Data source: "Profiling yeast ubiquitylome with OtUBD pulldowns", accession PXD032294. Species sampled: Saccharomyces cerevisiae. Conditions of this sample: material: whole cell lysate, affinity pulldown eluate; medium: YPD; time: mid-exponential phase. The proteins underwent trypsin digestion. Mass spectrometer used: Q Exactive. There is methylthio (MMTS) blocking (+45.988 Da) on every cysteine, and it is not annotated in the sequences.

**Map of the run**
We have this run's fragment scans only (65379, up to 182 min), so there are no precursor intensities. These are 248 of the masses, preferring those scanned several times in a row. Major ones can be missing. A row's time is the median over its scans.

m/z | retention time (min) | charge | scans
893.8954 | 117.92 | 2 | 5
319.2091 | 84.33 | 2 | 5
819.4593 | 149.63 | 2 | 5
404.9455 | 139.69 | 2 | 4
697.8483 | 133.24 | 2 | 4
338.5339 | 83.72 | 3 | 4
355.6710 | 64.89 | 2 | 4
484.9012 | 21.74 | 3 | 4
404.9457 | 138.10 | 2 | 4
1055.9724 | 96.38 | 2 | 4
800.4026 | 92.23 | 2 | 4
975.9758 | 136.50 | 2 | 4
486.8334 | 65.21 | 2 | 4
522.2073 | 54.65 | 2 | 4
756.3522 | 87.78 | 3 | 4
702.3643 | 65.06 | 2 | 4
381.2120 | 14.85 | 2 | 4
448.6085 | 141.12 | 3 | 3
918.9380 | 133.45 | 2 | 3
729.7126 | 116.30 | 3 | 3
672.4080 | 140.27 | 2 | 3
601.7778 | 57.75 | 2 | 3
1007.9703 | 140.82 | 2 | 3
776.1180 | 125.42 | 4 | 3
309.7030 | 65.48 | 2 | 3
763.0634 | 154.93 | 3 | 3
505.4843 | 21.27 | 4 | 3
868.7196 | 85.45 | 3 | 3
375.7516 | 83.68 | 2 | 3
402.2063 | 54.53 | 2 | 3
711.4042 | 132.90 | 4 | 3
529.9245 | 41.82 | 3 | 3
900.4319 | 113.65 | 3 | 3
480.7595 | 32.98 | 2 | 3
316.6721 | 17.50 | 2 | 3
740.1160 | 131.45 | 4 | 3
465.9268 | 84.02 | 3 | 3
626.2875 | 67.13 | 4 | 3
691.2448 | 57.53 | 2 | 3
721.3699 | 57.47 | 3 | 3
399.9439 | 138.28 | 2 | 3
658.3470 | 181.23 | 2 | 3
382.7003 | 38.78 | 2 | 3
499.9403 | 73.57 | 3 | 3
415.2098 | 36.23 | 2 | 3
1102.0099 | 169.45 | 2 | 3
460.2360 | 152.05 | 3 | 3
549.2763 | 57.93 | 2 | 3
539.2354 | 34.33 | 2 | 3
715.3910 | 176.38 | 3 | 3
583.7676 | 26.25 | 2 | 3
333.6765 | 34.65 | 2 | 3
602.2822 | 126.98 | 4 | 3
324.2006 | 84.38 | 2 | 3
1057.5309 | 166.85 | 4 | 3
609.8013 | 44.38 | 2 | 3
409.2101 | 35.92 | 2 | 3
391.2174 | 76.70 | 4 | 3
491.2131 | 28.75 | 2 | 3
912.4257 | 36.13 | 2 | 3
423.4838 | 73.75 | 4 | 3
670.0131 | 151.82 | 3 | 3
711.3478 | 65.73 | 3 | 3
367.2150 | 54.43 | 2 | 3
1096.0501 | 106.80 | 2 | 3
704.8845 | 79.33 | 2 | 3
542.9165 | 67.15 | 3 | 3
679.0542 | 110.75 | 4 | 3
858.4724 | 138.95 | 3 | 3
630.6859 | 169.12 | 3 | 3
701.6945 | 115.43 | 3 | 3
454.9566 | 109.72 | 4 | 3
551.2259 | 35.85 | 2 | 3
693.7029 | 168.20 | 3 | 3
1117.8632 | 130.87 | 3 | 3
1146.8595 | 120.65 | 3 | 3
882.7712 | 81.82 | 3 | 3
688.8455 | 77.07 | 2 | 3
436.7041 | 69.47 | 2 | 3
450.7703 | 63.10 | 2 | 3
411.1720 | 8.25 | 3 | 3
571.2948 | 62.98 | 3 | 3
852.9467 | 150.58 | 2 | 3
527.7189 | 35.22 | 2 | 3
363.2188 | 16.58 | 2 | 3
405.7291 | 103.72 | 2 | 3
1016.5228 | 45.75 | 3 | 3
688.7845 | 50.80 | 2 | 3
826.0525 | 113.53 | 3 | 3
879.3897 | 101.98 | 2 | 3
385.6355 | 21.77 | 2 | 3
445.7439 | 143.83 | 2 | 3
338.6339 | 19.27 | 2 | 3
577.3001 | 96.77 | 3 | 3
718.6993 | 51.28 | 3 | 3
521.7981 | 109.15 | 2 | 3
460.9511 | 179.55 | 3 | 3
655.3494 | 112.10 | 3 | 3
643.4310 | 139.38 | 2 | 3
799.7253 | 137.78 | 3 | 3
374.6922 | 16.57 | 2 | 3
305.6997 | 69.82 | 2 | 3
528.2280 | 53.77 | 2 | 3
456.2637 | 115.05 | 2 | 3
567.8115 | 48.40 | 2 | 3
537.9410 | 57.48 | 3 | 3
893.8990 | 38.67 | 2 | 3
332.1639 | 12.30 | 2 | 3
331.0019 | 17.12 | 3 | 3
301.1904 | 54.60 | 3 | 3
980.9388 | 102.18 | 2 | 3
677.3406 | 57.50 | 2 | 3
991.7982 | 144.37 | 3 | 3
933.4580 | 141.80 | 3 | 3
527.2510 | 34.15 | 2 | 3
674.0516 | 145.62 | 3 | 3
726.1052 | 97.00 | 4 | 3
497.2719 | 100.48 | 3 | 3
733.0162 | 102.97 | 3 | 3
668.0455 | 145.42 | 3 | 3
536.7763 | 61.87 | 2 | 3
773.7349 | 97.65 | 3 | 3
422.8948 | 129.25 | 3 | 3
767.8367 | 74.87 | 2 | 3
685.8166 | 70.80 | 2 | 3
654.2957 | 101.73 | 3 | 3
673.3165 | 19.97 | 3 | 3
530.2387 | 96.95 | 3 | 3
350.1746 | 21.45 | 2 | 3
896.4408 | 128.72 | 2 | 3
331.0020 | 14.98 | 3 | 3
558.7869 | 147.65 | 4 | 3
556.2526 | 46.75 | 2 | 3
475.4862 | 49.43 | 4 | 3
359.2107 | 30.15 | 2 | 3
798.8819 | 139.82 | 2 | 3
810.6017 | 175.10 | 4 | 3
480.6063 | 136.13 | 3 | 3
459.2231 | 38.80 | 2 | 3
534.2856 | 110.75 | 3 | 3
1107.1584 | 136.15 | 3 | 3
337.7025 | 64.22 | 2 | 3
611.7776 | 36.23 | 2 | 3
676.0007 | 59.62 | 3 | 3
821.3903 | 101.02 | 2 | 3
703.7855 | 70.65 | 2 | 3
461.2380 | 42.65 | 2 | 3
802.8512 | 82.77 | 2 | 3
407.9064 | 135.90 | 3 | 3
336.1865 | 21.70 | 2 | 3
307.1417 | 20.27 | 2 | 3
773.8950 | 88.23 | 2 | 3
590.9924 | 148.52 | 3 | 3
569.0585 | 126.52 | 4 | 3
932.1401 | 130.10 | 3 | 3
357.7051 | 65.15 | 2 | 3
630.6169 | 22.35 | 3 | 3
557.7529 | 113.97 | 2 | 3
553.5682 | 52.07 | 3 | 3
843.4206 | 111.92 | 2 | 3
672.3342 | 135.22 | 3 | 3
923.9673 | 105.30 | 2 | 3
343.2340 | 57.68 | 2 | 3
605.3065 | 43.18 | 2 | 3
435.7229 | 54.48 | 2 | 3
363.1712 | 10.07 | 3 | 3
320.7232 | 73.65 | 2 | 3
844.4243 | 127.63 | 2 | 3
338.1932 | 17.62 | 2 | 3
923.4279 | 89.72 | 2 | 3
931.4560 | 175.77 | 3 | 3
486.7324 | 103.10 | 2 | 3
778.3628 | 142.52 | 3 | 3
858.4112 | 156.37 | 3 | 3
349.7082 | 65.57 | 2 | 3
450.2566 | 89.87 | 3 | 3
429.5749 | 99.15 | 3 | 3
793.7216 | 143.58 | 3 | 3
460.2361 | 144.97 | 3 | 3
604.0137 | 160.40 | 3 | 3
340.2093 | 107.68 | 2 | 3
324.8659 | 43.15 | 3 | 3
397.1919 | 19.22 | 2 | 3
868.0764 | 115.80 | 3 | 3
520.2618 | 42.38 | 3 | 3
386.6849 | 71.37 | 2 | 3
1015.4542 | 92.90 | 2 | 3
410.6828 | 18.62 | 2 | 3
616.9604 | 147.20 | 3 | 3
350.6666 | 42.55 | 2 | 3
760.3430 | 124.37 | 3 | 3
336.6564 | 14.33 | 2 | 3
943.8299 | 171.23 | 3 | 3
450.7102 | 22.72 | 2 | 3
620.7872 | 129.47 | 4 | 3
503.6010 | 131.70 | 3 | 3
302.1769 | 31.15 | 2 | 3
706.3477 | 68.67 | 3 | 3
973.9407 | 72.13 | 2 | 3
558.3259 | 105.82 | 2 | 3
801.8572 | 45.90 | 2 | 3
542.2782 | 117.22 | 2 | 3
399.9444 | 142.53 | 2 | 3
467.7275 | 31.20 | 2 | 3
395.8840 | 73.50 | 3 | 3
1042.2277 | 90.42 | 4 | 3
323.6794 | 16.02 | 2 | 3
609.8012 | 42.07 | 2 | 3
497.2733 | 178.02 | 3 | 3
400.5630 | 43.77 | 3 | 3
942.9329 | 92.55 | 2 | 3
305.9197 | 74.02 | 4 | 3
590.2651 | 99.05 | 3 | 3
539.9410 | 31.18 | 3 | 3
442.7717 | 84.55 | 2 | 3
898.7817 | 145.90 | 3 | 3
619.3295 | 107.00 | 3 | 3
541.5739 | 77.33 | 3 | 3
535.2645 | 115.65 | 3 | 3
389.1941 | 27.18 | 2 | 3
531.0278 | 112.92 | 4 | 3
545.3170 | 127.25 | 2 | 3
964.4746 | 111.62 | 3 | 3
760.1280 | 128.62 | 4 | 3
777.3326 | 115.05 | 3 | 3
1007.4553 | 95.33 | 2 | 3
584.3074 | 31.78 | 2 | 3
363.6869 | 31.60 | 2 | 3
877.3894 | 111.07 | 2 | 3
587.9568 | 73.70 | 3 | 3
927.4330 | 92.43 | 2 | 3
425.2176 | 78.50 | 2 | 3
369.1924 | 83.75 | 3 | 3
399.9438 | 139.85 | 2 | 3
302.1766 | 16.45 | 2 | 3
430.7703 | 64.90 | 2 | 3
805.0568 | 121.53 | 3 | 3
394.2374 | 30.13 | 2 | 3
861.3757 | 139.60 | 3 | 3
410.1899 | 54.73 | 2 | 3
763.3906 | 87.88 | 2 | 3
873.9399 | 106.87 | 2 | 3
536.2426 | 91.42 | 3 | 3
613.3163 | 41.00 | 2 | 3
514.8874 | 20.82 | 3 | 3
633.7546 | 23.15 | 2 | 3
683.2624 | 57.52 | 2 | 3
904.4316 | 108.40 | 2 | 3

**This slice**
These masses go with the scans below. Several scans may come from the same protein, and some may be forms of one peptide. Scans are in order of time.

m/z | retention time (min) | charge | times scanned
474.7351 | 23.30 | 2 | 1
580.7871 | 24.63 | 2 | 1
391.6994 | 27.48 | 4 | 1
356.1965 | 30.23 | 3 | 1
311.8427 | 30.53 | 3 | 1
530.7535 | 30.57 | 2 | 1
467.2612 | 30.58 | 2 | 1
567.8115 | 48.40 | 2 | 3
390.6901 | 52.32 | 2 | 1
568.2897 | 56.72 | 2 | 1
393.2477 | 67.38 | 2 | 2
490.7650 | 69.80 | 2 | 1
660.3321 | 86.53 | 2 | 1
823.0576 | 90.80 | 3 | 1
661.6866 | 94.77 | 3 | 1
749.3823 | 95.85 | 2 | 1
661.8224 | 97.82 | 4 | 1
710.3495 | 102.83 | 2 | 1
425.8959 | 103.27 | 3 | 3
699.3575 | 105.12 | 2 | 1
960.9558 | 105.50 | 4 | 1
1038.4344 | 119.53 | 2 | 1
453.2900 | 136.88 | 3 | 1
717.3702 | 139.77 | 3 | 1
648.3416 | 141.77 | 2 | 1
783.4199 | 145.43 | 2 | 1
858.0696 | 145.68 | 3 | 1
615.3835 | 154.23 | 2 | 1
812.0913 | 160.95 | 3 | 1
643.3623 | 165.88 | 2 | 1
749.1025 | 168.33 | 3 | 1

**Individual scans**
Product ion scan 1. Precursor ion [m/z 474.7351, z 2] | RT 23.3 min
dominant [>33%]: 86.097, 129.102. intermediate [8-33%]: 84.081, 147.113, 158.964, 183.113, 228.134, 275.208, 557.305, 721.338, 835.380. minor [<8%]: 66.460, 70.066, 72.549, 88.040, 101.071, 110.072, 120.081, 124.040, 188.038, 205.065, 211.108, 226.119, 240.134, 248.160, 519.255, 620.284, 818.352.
Peak identities:
imm(K-17) 84.081
imm(L/I) 86.097
imm(D) 88.040
imm(Q) 101.071
y1-18 129.102
y1 147.113
b2-17 211.108
b2 228.134
y2 248.160
y5 620.284
y6 721.338
y7-17 818.352
y7 835.380
Ranking:
- LNTDQETK (confidence 99%)
From: Chromatin structure-remodeling complex subunit SFH1 (SFH1, Q06168)

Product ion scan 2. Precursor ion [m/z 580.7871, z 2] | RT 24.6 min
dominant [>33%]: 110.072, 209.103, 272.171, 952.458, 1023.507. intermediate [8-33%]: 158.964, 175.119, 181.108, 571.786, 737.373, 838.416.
Peak identities:
imm(H) 110.072
y1 175.119
a2 181.108
b2 209.103
precursor-18^2+ 571.786
y7 737.373
y8 838.416
y9 952.458
y10 1023.507
Ranking:
- HANTSSSITSR (confidence 99%)
From: Transcriptional regulatory protein UME6 (UME6, P39001)

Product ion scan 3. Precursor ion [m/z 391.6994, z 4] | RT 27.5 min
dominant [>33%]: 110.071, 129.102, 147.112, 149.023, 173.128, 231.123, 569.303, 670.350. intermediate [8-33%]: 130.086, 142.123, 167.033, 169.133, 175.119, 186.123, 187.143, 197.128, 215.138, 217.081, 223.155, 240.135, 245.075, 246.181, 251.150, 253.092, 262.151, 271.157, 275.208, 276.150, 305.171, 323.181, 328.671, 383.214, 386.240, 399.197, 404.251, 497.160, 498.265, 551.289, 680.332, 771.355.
Peak identities:
imm(H) 110.071
y1-18 129.102
y1-17 130.086
y1 147.112
b2 186.123
y4-18^2+ 262.151
y4^2+ 271.157
y2 275.208
b5^2+ 276.150
b3-18 305.171
b3 323.181
y5^2+ 328.671
y3-18 386.240
y3 404.251
DDHE internal 497.160
b5 551.289
b6 680.332
y6 771.355
Ranking:
- GKHIDELDDHEKK (confidence 99%)
From: Deoxyhypusine synthase (DYS1, P38791)

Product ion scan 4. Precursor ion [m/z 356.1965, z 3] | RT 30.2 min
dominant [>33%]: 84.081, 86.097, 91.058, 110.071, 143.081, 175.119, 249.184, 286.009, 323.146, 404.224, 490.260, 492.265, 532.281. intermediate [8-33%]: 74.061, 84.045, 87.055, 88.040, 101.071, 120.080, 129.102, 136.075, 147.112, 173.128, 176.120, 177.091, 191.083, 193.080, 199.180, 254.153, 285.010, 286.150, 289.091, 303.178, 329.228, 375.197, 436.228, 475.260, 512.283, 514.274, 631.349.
Peak identities:
imm(T) 74.061
imm(Q-17) 84.045
imm(L/I) 86.097
a1 87.055
imm(Q) 101.071
imm(H) 110.071
y1 175.119
y1 iso1 176.120
y2-17 286.150
y2 303.178
b3 323.146
y3 404.224
b4 436.228
y4 475.260
y5-18 514.274
y5 532.281
y6 631.349
Ranking:
- NAHIVGATQR (confidence 99%)
From: Translation initiation factor eIF2 assembly protein (CDC123, Q05791)

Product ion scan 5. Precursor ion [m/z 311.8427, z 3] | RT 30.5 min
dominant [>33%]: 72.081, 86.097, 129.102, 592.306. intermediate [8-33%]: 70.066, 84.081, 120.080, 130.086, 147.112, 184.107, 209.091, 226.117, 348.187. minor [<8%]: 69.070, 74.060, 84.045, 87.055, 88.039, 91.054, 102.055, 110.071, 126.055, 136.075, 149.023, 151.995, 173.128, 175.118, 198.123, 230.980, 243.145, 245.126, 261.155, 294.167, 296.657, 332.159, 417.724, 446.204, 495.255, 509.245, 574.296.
Peak identities:
imm(P) 70.066
imm(V) 72.081
y1^2+ 74.060
imm(K-17) 84.081
imm(N) 87.055
imm(F) 120.080
y1-18 129.102
y1-17 130.086
y1 147.112
y2-18 243.145
PF internal 245.126
y2 261.155
y5^2+ 296.657
PFS internal 332.159
y3 348.187
y7^2+ 417.724
PFSN internal 446.204
y4 495.255
y5-18 574.296
y5 592.306
Ranking:
- VNKPFSNK (confidence 99%)
From: Mitochondrial inner membrane m-AAA protease component YTA10 (AFG3, P39925)

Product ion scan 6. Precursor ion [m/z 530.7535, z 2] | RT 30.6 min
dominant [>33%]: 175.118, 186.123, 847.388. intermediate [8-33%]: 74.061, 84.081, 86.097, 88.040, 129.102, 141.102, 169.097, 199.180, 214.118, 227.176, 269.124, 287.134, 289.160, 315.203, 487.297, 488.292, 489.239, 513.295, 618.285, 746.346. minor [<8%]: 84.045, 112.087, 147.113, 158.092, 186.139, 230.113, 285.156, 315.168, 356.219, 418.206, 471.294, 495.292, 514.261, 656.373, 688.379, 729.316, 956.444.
Peak identities:
imm(T) 74.061
imm(E-18) 84.045
imm(R-17) 112.087
y1-17 158.092
y1 175.118
a2 186.123
b2 214.118
TQ internal 230.113
y2 289.160
b3 315.168
y3 418.206
y4 489.239
y5 618.285
y6-17 729.316
y6 746.346
y7 847.388
Ranking:
- NVTQEAENR (confidence 99%)
From: Chitobiosyldiphosphodolichol beta-mannosyltransferase (ALG1, P16661)

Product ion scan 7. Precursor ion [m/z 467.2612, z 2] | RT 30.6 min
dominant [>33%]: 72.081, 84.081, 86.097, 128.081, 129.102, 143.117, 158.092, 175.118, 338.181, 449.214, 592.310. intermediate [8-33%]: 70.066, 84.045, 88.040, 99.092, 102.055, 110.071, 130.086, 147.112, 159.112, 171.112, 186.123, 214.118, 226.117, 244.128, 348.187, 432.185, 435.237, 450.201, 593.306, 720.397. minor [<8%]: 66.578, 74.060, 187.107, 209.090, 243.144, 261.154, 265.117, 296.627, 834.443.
The same neutral mass as scan 5, in a different charge state and at about the same time. Recurring here: scan 5's y1, y2, y3 and y5.
Peak identities:
imm(P) 70.066
imm(V) 72.081
imm(K-17) 84.081
y1-18 129.102
y1-17 130.086
y1 147.112
a2 186.123
b2 214.118
y2-18 243.144
y2-17 244.128
y2 261.154
y3 348.187
y5 592.310
y6 720.397
y7 834.443
Ranking:
- VNKPFSNK (confidence 99%)
From: Mitochondrial inner membrane m-AAA protease component YTA10 (AFG3, P39925)

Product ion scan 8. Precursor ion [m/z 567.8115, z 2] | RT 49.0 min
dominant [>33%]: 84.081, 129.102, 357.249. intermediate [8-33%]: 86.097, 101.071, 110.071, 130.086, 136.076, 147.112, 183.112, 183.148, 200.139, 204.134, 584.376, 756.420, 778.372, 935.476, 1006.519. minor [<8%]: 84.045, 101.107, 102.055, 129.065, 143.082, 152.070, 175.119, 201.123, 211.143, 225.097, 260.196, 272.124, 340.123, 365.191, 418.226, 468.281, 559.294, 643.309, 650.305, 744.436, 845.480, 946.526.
Peak identities:
imm(Q-17) 84.045
imm(K-17) 84.081
imm(L/I) 86.097
imm(Q) 101.071
imm(K) 101.107
y1-18 129.102
y1-17 130.086
y1 147.112
y2 260.196
y3 357.249
y4-17 468.281
precursor-17^2+ 559.294
b6 650.305
b7 778.372
y8 946.526
Ranking:
- STW[Trp->Kynurenin]SAIQPIK (confidence 85%)
- something else (confidence 15%)
From: Poly(A) RNA polymerase protein 2 (PAP2, P53632)

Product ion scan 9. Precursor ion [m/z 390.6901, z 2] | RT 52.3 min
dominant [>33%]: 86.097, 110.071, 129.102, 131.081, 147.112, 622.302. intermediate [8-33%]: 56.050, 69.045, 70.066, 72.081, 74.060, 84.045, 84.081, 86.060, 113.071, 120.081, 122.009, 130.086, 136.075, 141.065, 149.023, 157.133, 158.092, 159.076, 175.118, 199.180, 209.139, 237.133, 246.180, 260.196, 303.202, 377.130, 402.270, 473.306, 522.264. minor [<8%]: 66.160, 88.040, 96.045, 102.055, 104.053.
Peak identities:
imm(V) 72.081
imm(T) 74.060
imm(K-17) 84.081
y1-18 129.102
y1-17 130.086
a2 131.081
b2-18 141.065
y1 147.112
b2 159.076
y2 246.180
y3 303.202
CAVG internal 377.130
y4 402.270
y5 473.306
y6 622.302
Ranking:
- GTCAVGVK (confidence 99%)
From: Proteasome subunit alpha type-4 (PRE6, P40303)

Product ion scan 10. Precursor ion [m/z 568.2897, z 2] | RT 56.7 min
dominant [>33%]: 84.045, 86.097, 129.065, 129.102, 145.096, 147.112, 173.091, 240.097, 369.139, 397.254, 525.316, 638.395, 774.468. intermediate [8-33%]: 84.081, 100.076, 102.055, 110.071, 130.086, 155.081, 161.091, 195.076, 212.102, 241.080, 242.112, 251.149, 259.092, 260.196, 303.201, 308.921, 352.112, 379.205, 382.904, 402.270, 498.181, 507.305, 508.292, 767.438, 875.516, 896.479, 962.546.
Peak identities:
a1 84.045
imm(K-17) 84.081
imm(L/I) 86.097
imm(E) 102.055
imm(H) 110.071
y1-18 129.102
y1-17 130.086
y1 147.112
a2 212.102
b2 240.097
EE-18 internal 241.080
HI internal 251.149
EE internal 259.092
y2 260.196
b3-17 352.112
b3 369.139
IQH internal 379.205
y3 397.254
b4 498.181
y4-18 507.305
y4 525.316
y5 638.395
y6 767.438
y7 896.479
Ranking:
- [Gln->pyro-Glu]-QQEEIQHIK (confidence 99%)
From: ABC transporter ATP-binding protein ARB1 (ARB1, P40024)
Probably co-isolated: ATSTGTTIVGVK, charge 2, m/z 567.82; its peaks: b2 173.091, y3 303.201, y4 402.270, y8 774.468, y9 875.516, y10 962.546

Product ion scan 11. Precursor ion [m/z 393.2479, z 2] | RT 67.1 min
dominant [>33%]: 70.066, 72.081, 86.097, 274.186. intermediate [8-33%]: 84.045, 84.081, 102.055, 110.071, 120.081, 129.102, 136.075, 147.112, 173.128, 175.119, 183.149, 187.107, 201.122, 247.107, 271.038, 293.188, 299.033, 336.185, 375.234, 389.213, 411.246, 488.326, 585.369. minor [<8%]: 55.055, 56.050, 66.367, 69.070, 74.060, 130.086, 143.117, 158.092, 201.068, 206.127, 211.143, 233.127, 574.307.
Peak identities:
imm(P) 70.066
imm(L/I) 86.097
y1-17 158.092
a2 173.128
y1 175.119
PL-28 internal 183.149
b2 201.122
PL internal 211.143
y5^2+ 293.188
y3 375.234
y5 585.369
Ranking:
- LSPLISR (confidence 85%)
- something else (confidence 15%)
From: Vacuolar protein sorting-associated protein 8 (VPS8, P39702)

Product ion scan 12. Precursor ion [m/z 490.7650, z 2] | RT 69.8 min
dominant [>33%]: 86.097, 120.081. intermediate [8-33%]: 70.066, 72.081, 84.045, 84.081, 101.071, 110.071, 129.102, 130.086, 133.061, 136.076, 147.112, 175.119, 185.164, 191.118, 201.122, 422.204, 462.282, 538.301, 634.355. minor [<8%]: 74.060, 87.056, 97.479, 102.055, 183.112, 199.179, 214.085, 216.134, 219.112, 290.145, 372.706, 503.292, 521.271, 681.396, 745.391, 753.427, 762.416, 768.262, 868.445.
Peak identities:
imm(V) 72.081
imm(Q-17) 84.045
imm(K-17) 84.081
imm(L/I) 86.097
imm(Q) 101.071
imm(F) 120.081
y1-18 129.102
y1-17 130.086
y1 147.112
a2 191.118
b2 219.112
y3 422.204
y4 521.271
y5 634.355
y6-17 745.391
y6 762.416
Ranking:
- AFQLVM[Oxidation]QK (confidence 99%)
From: mRNA 3'-end-processing protein RNA14 (RNA14, P25298)

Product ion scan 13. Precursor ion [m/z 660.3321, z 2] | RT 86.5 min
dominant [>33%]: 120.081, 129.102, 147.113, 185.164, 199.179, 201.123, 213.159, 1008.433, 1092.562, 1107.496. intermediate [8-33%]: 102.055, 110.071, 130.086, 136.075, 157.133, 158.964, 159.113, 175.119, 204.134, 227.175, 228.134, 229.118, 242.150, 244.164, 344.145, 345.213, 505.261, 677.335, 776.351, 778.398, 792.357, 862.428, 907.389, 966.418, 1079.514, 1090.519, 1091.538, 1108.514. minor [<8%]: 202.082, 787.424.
Peak identities:
y1 175.119
a2 185.164
b2 213.159
y6 677.335
y7 792.357
y8 907.389
y9 1008.433
y10 1107.496
Ranking:
- LVVTDDGTAWSR (confidence 99%)
From: MICOS complex subunit MIC12 (MIC12, P38341)

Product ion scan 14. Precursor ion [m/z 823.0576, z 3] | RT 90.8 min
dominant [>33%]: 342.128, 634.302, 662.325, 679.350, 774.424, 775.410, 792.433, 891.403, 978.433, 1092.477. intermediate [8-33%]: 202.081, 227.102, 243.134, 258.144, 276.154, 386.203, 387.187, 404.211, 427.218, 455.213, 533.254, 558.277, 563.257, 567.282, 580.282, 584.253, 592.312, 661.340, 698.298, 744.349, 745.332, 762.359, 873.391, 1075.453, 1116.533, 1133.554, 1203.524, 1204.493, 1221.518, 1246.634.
Peak identities:
SN internal 202.081
PE internal 227.102
LE internal 243.134
y2-18 258.144
y2 276.154
PED internal 342.128
y3-18 386.203
y3-17 387.187
y3 404.211
IPED internal 455.213
y4 533.254
b10-18^2+ 558.277
b5-17 563.257
b10^2+ 567.282
b5 580.282
PEDLE internal 584.253
y5 634.302
b6-18 661.340
b6-17 662.325
b6 679.350
PEDLEN internal 698.298
y6-18 744.349
y6-17 745.332
y6 762.359
b7-18 774.424
b7-17 775.410
b7 792.433
y7-18 873.391
y7 891.403
y8 978.433
y9-17 1075.453
y9 1092.477
b10-17 1116.533
b10 1133.554
y10-17 1204.493
y10 1221.518
b11 1246.634
Ranking:
- QSNLHVIPEDLENSEQTEQEK (confidence 99%)
From: S-adenosylmethionine permease SAM3 (SAM3, Q08986)

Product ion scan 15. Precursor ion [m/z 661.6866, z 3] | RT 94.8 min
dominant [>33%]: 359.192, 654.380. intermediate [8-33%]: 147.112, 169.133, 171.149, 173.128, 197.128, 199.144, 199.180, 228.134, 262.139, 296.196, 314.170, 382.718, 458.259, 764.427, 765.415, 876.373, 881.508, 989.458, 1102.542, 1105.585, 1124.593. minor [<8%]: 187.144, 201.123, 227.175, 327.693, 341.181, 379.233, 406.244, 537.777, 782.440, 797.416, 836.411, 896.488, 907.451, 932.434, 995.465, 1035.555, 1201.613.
Peak identities:
y1 147.112
PV-28 internal 169.133
VV-28 internal 171.149
PV internal 197.128
VV internal 199.144
a2 199.180
b2 227.175
VQ internal 228.134
y2 262.139
PVV internal 296.196
y6^2+ 327.693
y3-18 341.181
y3 359.192
y7-18^2+ 382.718
y4 458.259
y6 654.380
y7-18 764.427
y7-17 765.415
y7 782.440
y8 881.508
b8 932.434
b9 989.458
b10 1102.542
b11 1201.613
Ranking:
- ILDKM[Oxidation]EADGLVQPVVPDK (confidence 99%)
From: ABC transporter ATP-binding protein ARB1 (ARB1, P40024)

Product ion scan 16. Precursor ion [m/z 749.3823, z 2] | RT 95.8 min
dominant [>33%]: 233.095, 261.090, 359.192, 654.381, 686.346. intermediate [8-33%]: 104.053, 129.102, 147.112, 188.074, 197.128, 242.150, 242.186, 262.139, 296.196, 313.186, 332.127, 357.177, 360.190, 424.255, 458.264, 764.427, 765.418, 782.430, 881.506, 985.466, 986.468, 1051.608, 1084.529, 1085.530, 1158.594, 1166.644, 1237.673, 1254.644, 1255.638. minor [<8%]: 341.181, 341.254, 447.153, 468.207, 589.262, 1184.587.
Compared with scan 15, the neutral mass is about 485.29 Da lighter. The peaks in common include that scan's y1, y2, y3, y4, y6 and y8. Moved by the same mass: that scan's b8 to 447.153 (b4 here).
Peak identities:
imm(M) 104.053
y1-18 129.102
y1 147.112
PV internal 197.128
a2 233.095
b2 261.090
y2 262.139
PVV internal 296.196
b3 332.127
y3-18 341.181
ADGL internal 357.177
y3 359.192
VQPV internal 424.255
b4 447.153
y4 458.264
y6 654.381
y7-18 764.427
y7-17 765.418
y8 881.506
y10 1051.608
y11 1166.644
y12 1237.673
Ranking:
- MEADGLVQPVVPDK (confidence 99%)
From: ABC transporter ATP-binding protein ARB1 (ARB1, P40024)

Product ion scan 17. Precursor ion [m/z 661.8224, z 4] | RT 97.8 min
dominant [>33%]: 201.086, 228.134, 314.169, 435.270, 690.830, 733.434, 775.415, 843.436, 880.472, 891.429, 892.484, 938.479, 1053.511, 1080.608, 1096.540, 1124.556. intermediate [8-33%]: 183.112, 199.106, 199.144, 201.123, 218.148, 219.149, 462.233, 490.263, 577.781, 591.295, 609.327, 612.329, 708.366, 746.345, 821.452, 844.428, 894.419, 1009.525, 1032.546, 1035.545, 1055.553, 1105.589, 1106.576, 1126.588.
Peak identities:
y10^2+ 577.781
y5 609.327
y12^2+ 690.830
y13-17^2+ 746.345
y7 843.436
b8 894.419
Ranking:
- GEVHKVEDIEQPESSHSFFSISR (confidence 60%)
- something else (confidence 40%)
From: Uncharacterized protein YBR053C (YBR053C, P38235), if the peptide is right

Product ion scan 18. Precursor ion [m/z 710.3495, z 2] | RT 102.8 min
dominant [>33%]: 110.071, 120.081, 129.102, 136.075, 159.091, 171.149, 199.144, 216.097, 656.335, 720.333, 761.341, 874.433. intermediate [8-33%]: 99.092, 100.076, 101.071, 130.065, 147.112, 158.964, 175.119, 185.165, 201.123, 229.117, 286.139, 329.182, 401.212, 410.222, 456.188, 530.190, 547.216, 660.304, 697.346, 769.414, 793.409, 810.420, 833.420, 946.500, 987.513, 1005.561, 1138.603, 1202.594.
Peak identities:
y1-18 129.102
y1 147.112
imm(W) 159.091
b4-18 456.188
y6-64 656.335
y6 720.333
y7 833.420
y8 946.500
Ranking:
- DATWILPNNTM[Oxidation]K (confidence 80%)
- something else (confidence 20%)
From: Translation initiation factor eIF2 assembly protein (CDC123, Q05791), if the peptide is right

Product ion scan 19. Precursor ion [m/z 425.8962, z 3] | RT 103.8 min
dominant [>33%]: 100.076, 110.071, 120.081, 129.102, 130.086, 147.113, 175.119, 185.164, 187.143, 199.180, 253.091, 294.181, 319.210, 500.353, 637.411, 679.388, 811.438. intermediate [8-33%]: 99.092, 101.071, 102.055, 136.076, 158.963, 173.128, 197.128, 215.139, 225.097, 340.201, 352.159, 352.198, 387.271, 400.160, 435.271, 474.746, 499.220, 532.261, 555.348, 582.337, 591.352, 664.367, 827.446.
Peak identities: nothing assigned
Ranking: none found

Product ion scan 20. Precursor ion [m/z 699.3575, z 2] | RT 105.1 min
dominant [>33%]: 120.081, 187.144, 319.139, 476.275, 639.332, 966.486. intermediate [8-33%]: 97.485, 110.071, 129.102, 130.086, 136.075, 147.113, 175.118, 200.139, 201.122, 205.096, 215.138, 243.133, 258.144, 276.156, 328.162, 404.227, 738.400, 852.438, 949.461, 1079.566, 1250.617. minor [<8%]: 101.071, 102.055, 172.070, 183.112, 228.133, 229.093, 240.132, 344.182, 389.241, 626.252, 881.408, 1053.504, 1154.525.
Peak identities:
imm(E) 102.055
imm(F) 120.081
y1-18 129.102
y1-17 130.086
imm(Y) 136.075
y1 147.113
GN internal 172.070
SL-18 internal 183.112
NL-28 internal 200.139
SL internal 201.122
b2 205.096
LE-28 internal 215.138
NL internal 228.133
NN internal 229.093
LE internal 243.133
y2-18 258.144
y2 276.156
b3 319.139
NNV internal 328.162
y3 389.241
y4 476.275
y5 639.332
y6 738.400
y7 852.438
y8-17 949.461
y8 966.486
y9 1079.566
y11 1250.617
Ranking:
- FGNLNNVYSLEK (confidence 99%)
From: mRNA 3'-end-processing protein RNA14 (RNA14, P25298)

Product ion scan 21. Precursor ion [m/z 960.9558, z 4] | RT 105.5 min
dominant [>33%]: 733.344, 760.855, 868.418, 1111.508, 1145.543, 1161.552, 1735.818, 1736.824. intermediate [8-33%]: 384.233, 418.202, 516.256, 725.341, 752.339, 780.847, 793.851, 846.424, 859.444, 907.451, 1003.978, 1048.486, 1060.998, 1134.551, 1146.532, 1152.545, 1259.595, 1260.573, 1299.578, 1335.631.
Peak identities:
b4 384.233
y3 418.202
b14^2+ 725.341
y6 733.344
b15-17^2+ 752.339
b15^2+ 760.855
y7 846.424
b8 859.444
y15^2+ 868.418
b20^2+ 1003.978
y9 1048.486
y19^2+ 1060.998
y20^2+ 1111.508
b11 1134.551
y10 1145.543
y21-17^2+ 1152.545
b23-18^2+ 1161.552
y11 1259.595
b13 1335.631
y15 1735.818
y15 iso1 1736.824
Ranking:
- GGIRPNTYTSSSNNAVTN[Deamidated]GNVPHIENPSDLSLDENR (confidence 65%)
- GGIRPNTYTSSSNNAVTNGN[Deamidated]VPHIENPSDLSLDENR (confidence 20%)
- something else (confidence 15%)
Same sequence; the site is what is uncertain.
From: Fork head protein homolog 1 (FKH1, P40466)

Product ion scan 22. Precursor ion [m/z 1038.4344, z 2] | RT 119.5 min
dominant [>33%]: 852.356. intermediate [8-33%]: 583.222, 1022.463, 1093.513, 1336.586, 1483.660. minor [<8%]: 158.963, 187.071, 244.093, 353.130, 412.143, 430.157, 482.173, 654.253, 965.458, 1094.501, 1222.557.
Peak identities:
b2 187.071
QD internal 244.093
y3 353.130
b4-18 412.143
b4 430.157
y4 482.173
y5 583.222
y6 654.253
y8 852.356
y10 1022.463
y11 1093.513
y12 1222.557
y13 1336.586
y14 1483.660
Ranking:
- GEQDYFNEAGIPTATEGCK (confidence 99%)
From: Mitochondrial genome maintenance protein MGM101 (MGM101, P32787)

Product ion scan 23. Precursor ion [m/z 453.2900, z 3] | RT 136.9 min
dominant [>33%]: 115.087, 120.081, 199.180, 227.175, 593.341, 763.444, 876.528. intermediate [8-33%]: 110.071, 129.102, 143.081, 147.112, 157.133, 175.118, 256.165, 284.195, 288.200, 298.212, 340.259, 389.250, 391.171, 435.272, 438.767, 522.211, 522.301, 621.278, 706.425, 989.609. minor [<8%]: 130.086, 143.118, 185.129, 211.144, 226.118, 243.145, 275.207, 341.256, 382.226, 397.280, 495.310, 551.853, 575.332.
Peak identities:
a2 115.087
imm(F) 120.081
y1-18 129.102
y1-17 130.086
b2 143.081
y1 147.112
AI-28 internal 157.133
AI internal 185.129
II-28 internal 199.180
II internal 227.175
NK internal 243.145
b3 256.165
y2 275.207
LIG internal 284.195
AII internal 298.212
IIL internal 340.259
y7^2+ 382.226
y3 389.250
ILIG internal 397.280
y8^2+ 438.767
y9^2+ 495.310
y10^2+ 551.853
y5 593.341
y6 706.425
y7 763.444
y8 876.528
y9 989.609
Ranking:
- AAIILIGLGFNKK (confidence 99%)
From: ABC transporter ATP-binding protein ARB1 (ARB1, P40024)

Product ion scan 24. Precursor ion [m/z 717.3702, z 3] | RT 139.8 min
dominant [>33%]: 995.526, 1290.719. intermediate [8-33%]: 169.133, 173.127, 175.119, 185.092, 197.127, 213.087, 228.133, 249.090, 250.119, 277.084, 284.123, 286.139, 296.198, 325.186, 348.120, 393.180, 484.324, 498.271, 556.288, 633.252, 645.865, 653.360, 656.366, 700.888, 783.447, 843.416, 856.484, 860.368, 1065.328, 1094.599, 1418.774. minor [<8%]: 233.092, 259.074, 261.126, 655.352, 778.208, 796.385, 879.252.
Peak identities:
PV-28 internal 169.133
y1 175.119
PV internal 197.127
b2-64 213.087
VQ internal 228.133
a2 249.090
b2-18 259.074
b2 277.084
b3-64 284.123
DGL internal 286.139
PVV internal 296.198
VQP internal 325.186
b3 348.120
y8^2+ 498.271
y4 556.288
b6 633.252
y11^2+ 645.865
y5 655.352
y12-18^2+ 700.888
y6 783.447
b8-64 796.385
b8 860.368
y8 995.526
y9 1094.599
y11 1290.719
y12 1418.774
Ranking:
- M[Oxidation]EADGLVQPVVPDKVFSFR (confidence 99%)
From: ABC transporter ATP-binding protein ARB1 (ARB1, P40024)

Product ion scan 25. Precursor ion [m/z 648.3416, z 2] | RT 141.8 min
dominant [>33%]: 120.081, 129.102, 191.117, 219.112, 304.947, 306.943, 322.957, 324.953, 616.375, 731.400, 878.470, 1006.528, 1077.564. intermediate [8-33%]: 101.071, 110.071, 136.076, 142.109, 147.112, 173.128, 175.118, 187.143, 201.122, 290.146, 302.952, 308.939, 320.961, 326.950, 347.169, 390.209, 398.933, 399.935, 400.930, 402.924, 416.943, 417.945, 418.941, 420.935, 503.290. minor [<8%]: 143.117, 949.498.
Peak identities:
imm(F) 120.081
y1 175.118
a2 191.117
b2 219.112
b3 290.146
b4 347.169
y3 390.209
y4 503.290
y5 616.375
y6 731.400
y7 878.470
y8 949.498
y9 1006.528
y10 1077.564
Ranking:
- AFAGAFDLLTNR (confidence 99%)
From: Poly(A) RNA polymerase protein 2 (PAP2, P53632)

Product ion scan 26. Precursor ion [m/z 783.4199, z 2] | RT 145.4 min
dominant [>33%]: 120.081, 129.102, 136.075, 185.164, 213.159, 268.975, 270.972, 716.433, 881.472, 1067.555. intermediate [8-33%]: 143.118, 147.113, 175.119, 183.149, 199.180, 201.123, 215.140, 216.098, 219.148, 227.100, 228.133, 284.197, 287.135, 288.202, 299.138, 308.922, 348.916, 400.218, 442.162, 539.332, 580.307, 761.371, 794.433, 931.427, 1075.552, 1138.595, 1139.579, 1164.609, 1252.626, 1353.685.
Peak identities:
imm(Y) 136.075
y1 175.119
a2 185.164
b2 213.159
LT internal 215.140
TN internal 216.098
TNA internal 287.135
y2 288.202
y3-17 400.218
y4 580.307
y6 794.433
y7 881.472
y8 1067.555
y9 1138.595
y10 1252.626
y11 1353.685
Ranking:
- VLTNAWSTLYEIR (confidence 99%)
From: Cargo-transport protein YPP1 (YPP1, P46951)

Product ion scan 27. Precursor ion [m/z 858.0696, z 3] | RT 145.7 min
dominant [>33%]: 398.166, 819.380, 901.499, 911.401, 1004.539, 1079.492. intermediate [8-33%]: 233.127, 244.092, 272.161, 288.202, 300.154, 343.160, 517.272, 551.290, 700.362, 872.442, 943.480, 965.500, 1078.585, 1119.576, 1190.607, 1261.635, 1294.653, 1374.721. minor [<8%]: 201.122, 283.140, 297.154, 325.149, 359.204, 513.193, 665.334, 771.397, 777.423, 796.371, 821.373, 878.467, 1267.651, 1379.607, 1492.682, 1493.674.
Peak identities:
PAN internal 283.140
y2 288.202
DAL internal 300.154
DPAN internal 398.166
b5 551.290
b6 665.334
b7 796.371
y7 819.380
b8 911.401
b10 1079.492
b13 1379.607
b14 1492.682
b14 iso1 1493.674
Ranking:
- HSQVVNMDPANDALPYPCAVDIR via the M+1 peak (confidence 90%)
From: GPN-loop GTPase 2 (GPN2, Q08726)

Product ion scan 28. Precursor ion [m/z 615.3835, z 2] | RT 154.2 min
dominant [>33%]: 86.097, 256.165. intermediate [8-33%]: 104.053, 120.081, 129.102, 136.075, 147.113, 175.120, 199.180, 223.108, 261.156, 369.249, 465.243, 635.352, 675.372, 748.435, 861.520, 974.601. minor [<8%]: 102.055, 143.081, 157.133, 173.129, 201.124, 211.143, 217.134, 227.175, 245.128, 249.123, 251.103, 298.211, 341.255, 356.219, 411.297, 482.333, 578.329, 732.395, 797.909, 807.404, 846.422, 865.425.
Compared with scan 23, the neutral mass is about 128.10 Da lighter. Recurring here: that scan's b2, b3 and y1. Moved by the same mass: that scan's y3 to 261.156 (y2 here), y5 to 465.243 (y4 here), y6 to 578.329 (y5 here), y7 to 635.352 (y6 here), y8 to 748.435 (y7 here).
Peak identities:
imm(L/I) 86.097
imm(F) 120.081
y1-18 129.102
b2 143.081
y1 147.113
II-28 internal 199.180
II internal 227.175
b3 256.165
y2 261.156
AII internal 298.211
a4 341.255
b4 369.249
AIIL internal 411.297
y4 465.243
b5 482.333
y5 578.329
y6 635.352
y7 748.435
y8 861.520
y9 974.601
Ranking:
- AAIILIGLGFNK (confidence 99%)
From: ABC transporter ATP-binding protein ARB1 (ARB1, P40024)

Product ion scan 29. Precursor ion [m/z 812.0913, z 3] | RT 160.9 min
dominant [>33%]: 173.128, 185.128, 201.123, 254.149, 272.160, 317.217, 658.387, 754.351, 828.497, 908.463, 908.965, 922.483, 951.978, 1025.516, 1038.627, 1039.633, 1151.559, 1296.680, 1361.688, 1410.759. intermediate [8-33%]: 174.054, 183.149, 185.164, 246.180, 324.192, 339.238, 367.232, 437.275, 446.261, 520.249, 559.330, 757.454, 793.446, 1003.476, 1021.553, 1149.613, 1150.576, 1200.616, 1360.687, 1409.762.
Peak identities:
LS-28 internal 173.128
b2 185.128
LS internal 201.123
y2 246.180
b3-18 254.149
b3 272.160
y3 317.217
b4-18 367.232
y4 446.261
PDGHI internal 520.249
y7 793.446
y16^2+ 908.463
y16^2+ iso1 908.965
y8 922.483
y17^2+ 951.978
y9 1021.553
y10 1149.613
y11 1296.680
y12 1409.762
y12 iso1 1410.759
Ranking:
- ALSIFSPDGHIFQVEYALEAVK (confidence 99%)
From: Proteasome subunit alpha type-4 (PRE6, P40303)

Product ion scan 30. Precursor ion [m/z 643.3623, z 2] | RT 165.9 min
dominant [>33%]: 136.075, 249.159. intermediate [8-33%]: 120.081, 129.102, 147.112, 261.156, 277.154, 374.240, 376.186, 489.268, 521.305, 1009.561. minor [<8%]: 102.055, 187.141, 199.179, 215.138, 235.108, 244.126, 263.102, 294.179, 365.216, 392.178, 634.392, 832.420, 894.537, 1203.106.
Peak identities:
imm(F) 120.081
y1-18 129.102
imm(Y) 136.075
y1 147.112
DF-28 internal 235.108
y2-17 244.126
a2 249.159
y2 261.156
DF internal 263.102
b2 277.154
y3 374.240
LDF internal 376.186
b3 392.178
LDFL internal 489.268
y4 521.305
y5 634.392
y7 894.537
y8 1009.561
Ranking:
- YLDFLIFLNK (confidence 99%)
From: mRNA 3'-end-processing protein RNA14 (RNA14, P25298)

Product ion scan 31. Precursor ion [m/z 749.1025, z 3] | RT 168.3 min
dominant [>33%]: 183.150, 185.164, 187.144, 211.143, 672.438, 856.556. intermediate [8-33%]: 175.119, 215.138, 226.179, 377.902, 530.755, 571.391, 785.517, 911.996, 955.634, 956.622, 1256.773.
Peak identities:
y1 175.119
PL-28 internal 183.150
a2 185.164
LT-28 internal 187.144
PL internal 211.143
LT internal 215.138
y5 571.391
y6 672.438
y7 785.517
y8 856.556
y17^2+ 911.996
y9 955.634
Ranking:
- LVPLPICHANSVVALTGLLIR (confidence 90%)
From: Nucleoporin NDC1 (NDC1, P32500)

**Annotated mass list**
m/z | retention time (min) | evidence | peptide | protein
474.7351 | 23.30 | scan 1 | LNTDQETK | SFH1
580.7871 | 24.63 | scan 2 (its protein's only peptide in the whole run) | HANTSSSITSR | UME6 (rests on one peptide)
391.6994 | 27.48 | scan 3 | GKHIDELDDHEKK | DYS1
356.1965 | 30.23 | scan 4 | NAHIVGATQR | CDC123
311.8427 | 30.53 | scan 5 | VNKPFSNK | AFG3
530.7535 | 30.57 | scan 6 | NVTQEAENR | ALG1
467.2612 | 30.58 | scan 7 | VNKPFSNK | AFG3
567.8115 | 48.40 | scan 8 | STW[Trp->Kynurenin]SAIQPIK | PAP2
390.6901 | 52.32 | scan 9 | GTCAVGVK | PRE6
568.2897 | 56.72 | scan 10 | [Gln->pyro-Glu]-QQEEIQHIK | ARB1
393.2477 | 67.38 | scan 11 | LSPLISR | VPS8
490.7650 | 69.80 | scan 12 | AFQLVM[Oxidation]QK | RNA14
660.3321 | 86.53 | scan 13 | LVVTDDGTAWSR | MIC12
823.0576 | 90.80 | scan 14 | QSNLHVIPEDLENSEQTEQEK | SAM3
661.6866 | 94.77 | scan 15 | ILDKM[Oxidation]EADGLVQPVVPDK | ARB1
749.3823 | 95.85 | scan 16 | MEADGLVQPVVPDK | ARB1
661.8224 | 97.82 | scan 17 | GEVHKVEDIEQPESSHSFFSISR (uncertain) | YBR053C, if the peptide is right
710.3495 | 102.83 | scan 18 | DATWILPNNTM[Oxidation]K (uncertain) | CDC123, if the peptide is right
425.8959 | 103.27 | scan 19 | no label | -
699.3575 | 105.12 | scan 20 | FGNLNNVYSLEK | RNA14
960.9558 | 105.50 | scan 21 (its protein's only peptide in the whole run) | GGIRPNTYTSSSNNAVTN[Deamidated]GNVPHIENPSDLSLDENR (site uncertain) | FKH1 (rests on one peptide)
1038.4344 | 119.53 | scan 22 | GEQDYFNEAGIPTATEGCK | MGM101
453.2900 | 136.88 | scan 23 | AAIILIGLGFNKK | ARB1
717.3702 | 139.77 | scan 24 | M[Oxidation]EADGLVQPVVPDKVFSFR | ARB1
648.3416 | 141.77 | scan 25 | AFAGAFDLLTNR | PAP2
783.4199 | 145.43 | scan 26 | VLTNAWSTLYEIR | YPP1
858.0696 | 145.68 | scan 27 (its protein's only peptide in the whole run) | HSQVVNMDPANDALPYPCAVDIR via the M+1 peak | GPN2 (rests on one peptide)
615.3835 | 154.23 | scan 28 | AAIILIGLGFNK | ARB1
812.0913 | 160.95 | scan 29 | ALSIFSPDGHIFQVEYALEAVK | PRE6
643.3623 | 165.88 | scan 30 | YLDFLIFLNK | RNA14
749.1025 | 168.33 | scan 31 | LVPLPICHANSVVALTGLLIR | NDC1

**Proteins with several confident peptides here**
- Scans 8 and 25: 2 peptides of Poly(A) RNA polymerase protein 2 (PAP2, P53632). These scans cover residues 407-416 and 446-457 of its 584 residues.
- Scans 9 and 29: 2 peptides of Proteasome subunit alpha type-4 (PRE6, P40303). These scans cover residues 7-28 and 30-37 of its 254 residues.
- Scans 10, 15, 16, 23, 24 and 28: 6 peptides of ABC transporter ATP-binding protein ARB1 (ARB1, P40024). These scans cover residues 206-218, 329-337 and 359-381 of its 610 residues.
- Scans 12, 20 and 30: 3 peptides of mRNA 3'-end-processing protein RNA14 (RNA14, P25298). These scans cover residues 142-149, 489-498 and 533-544 of its 677 residues.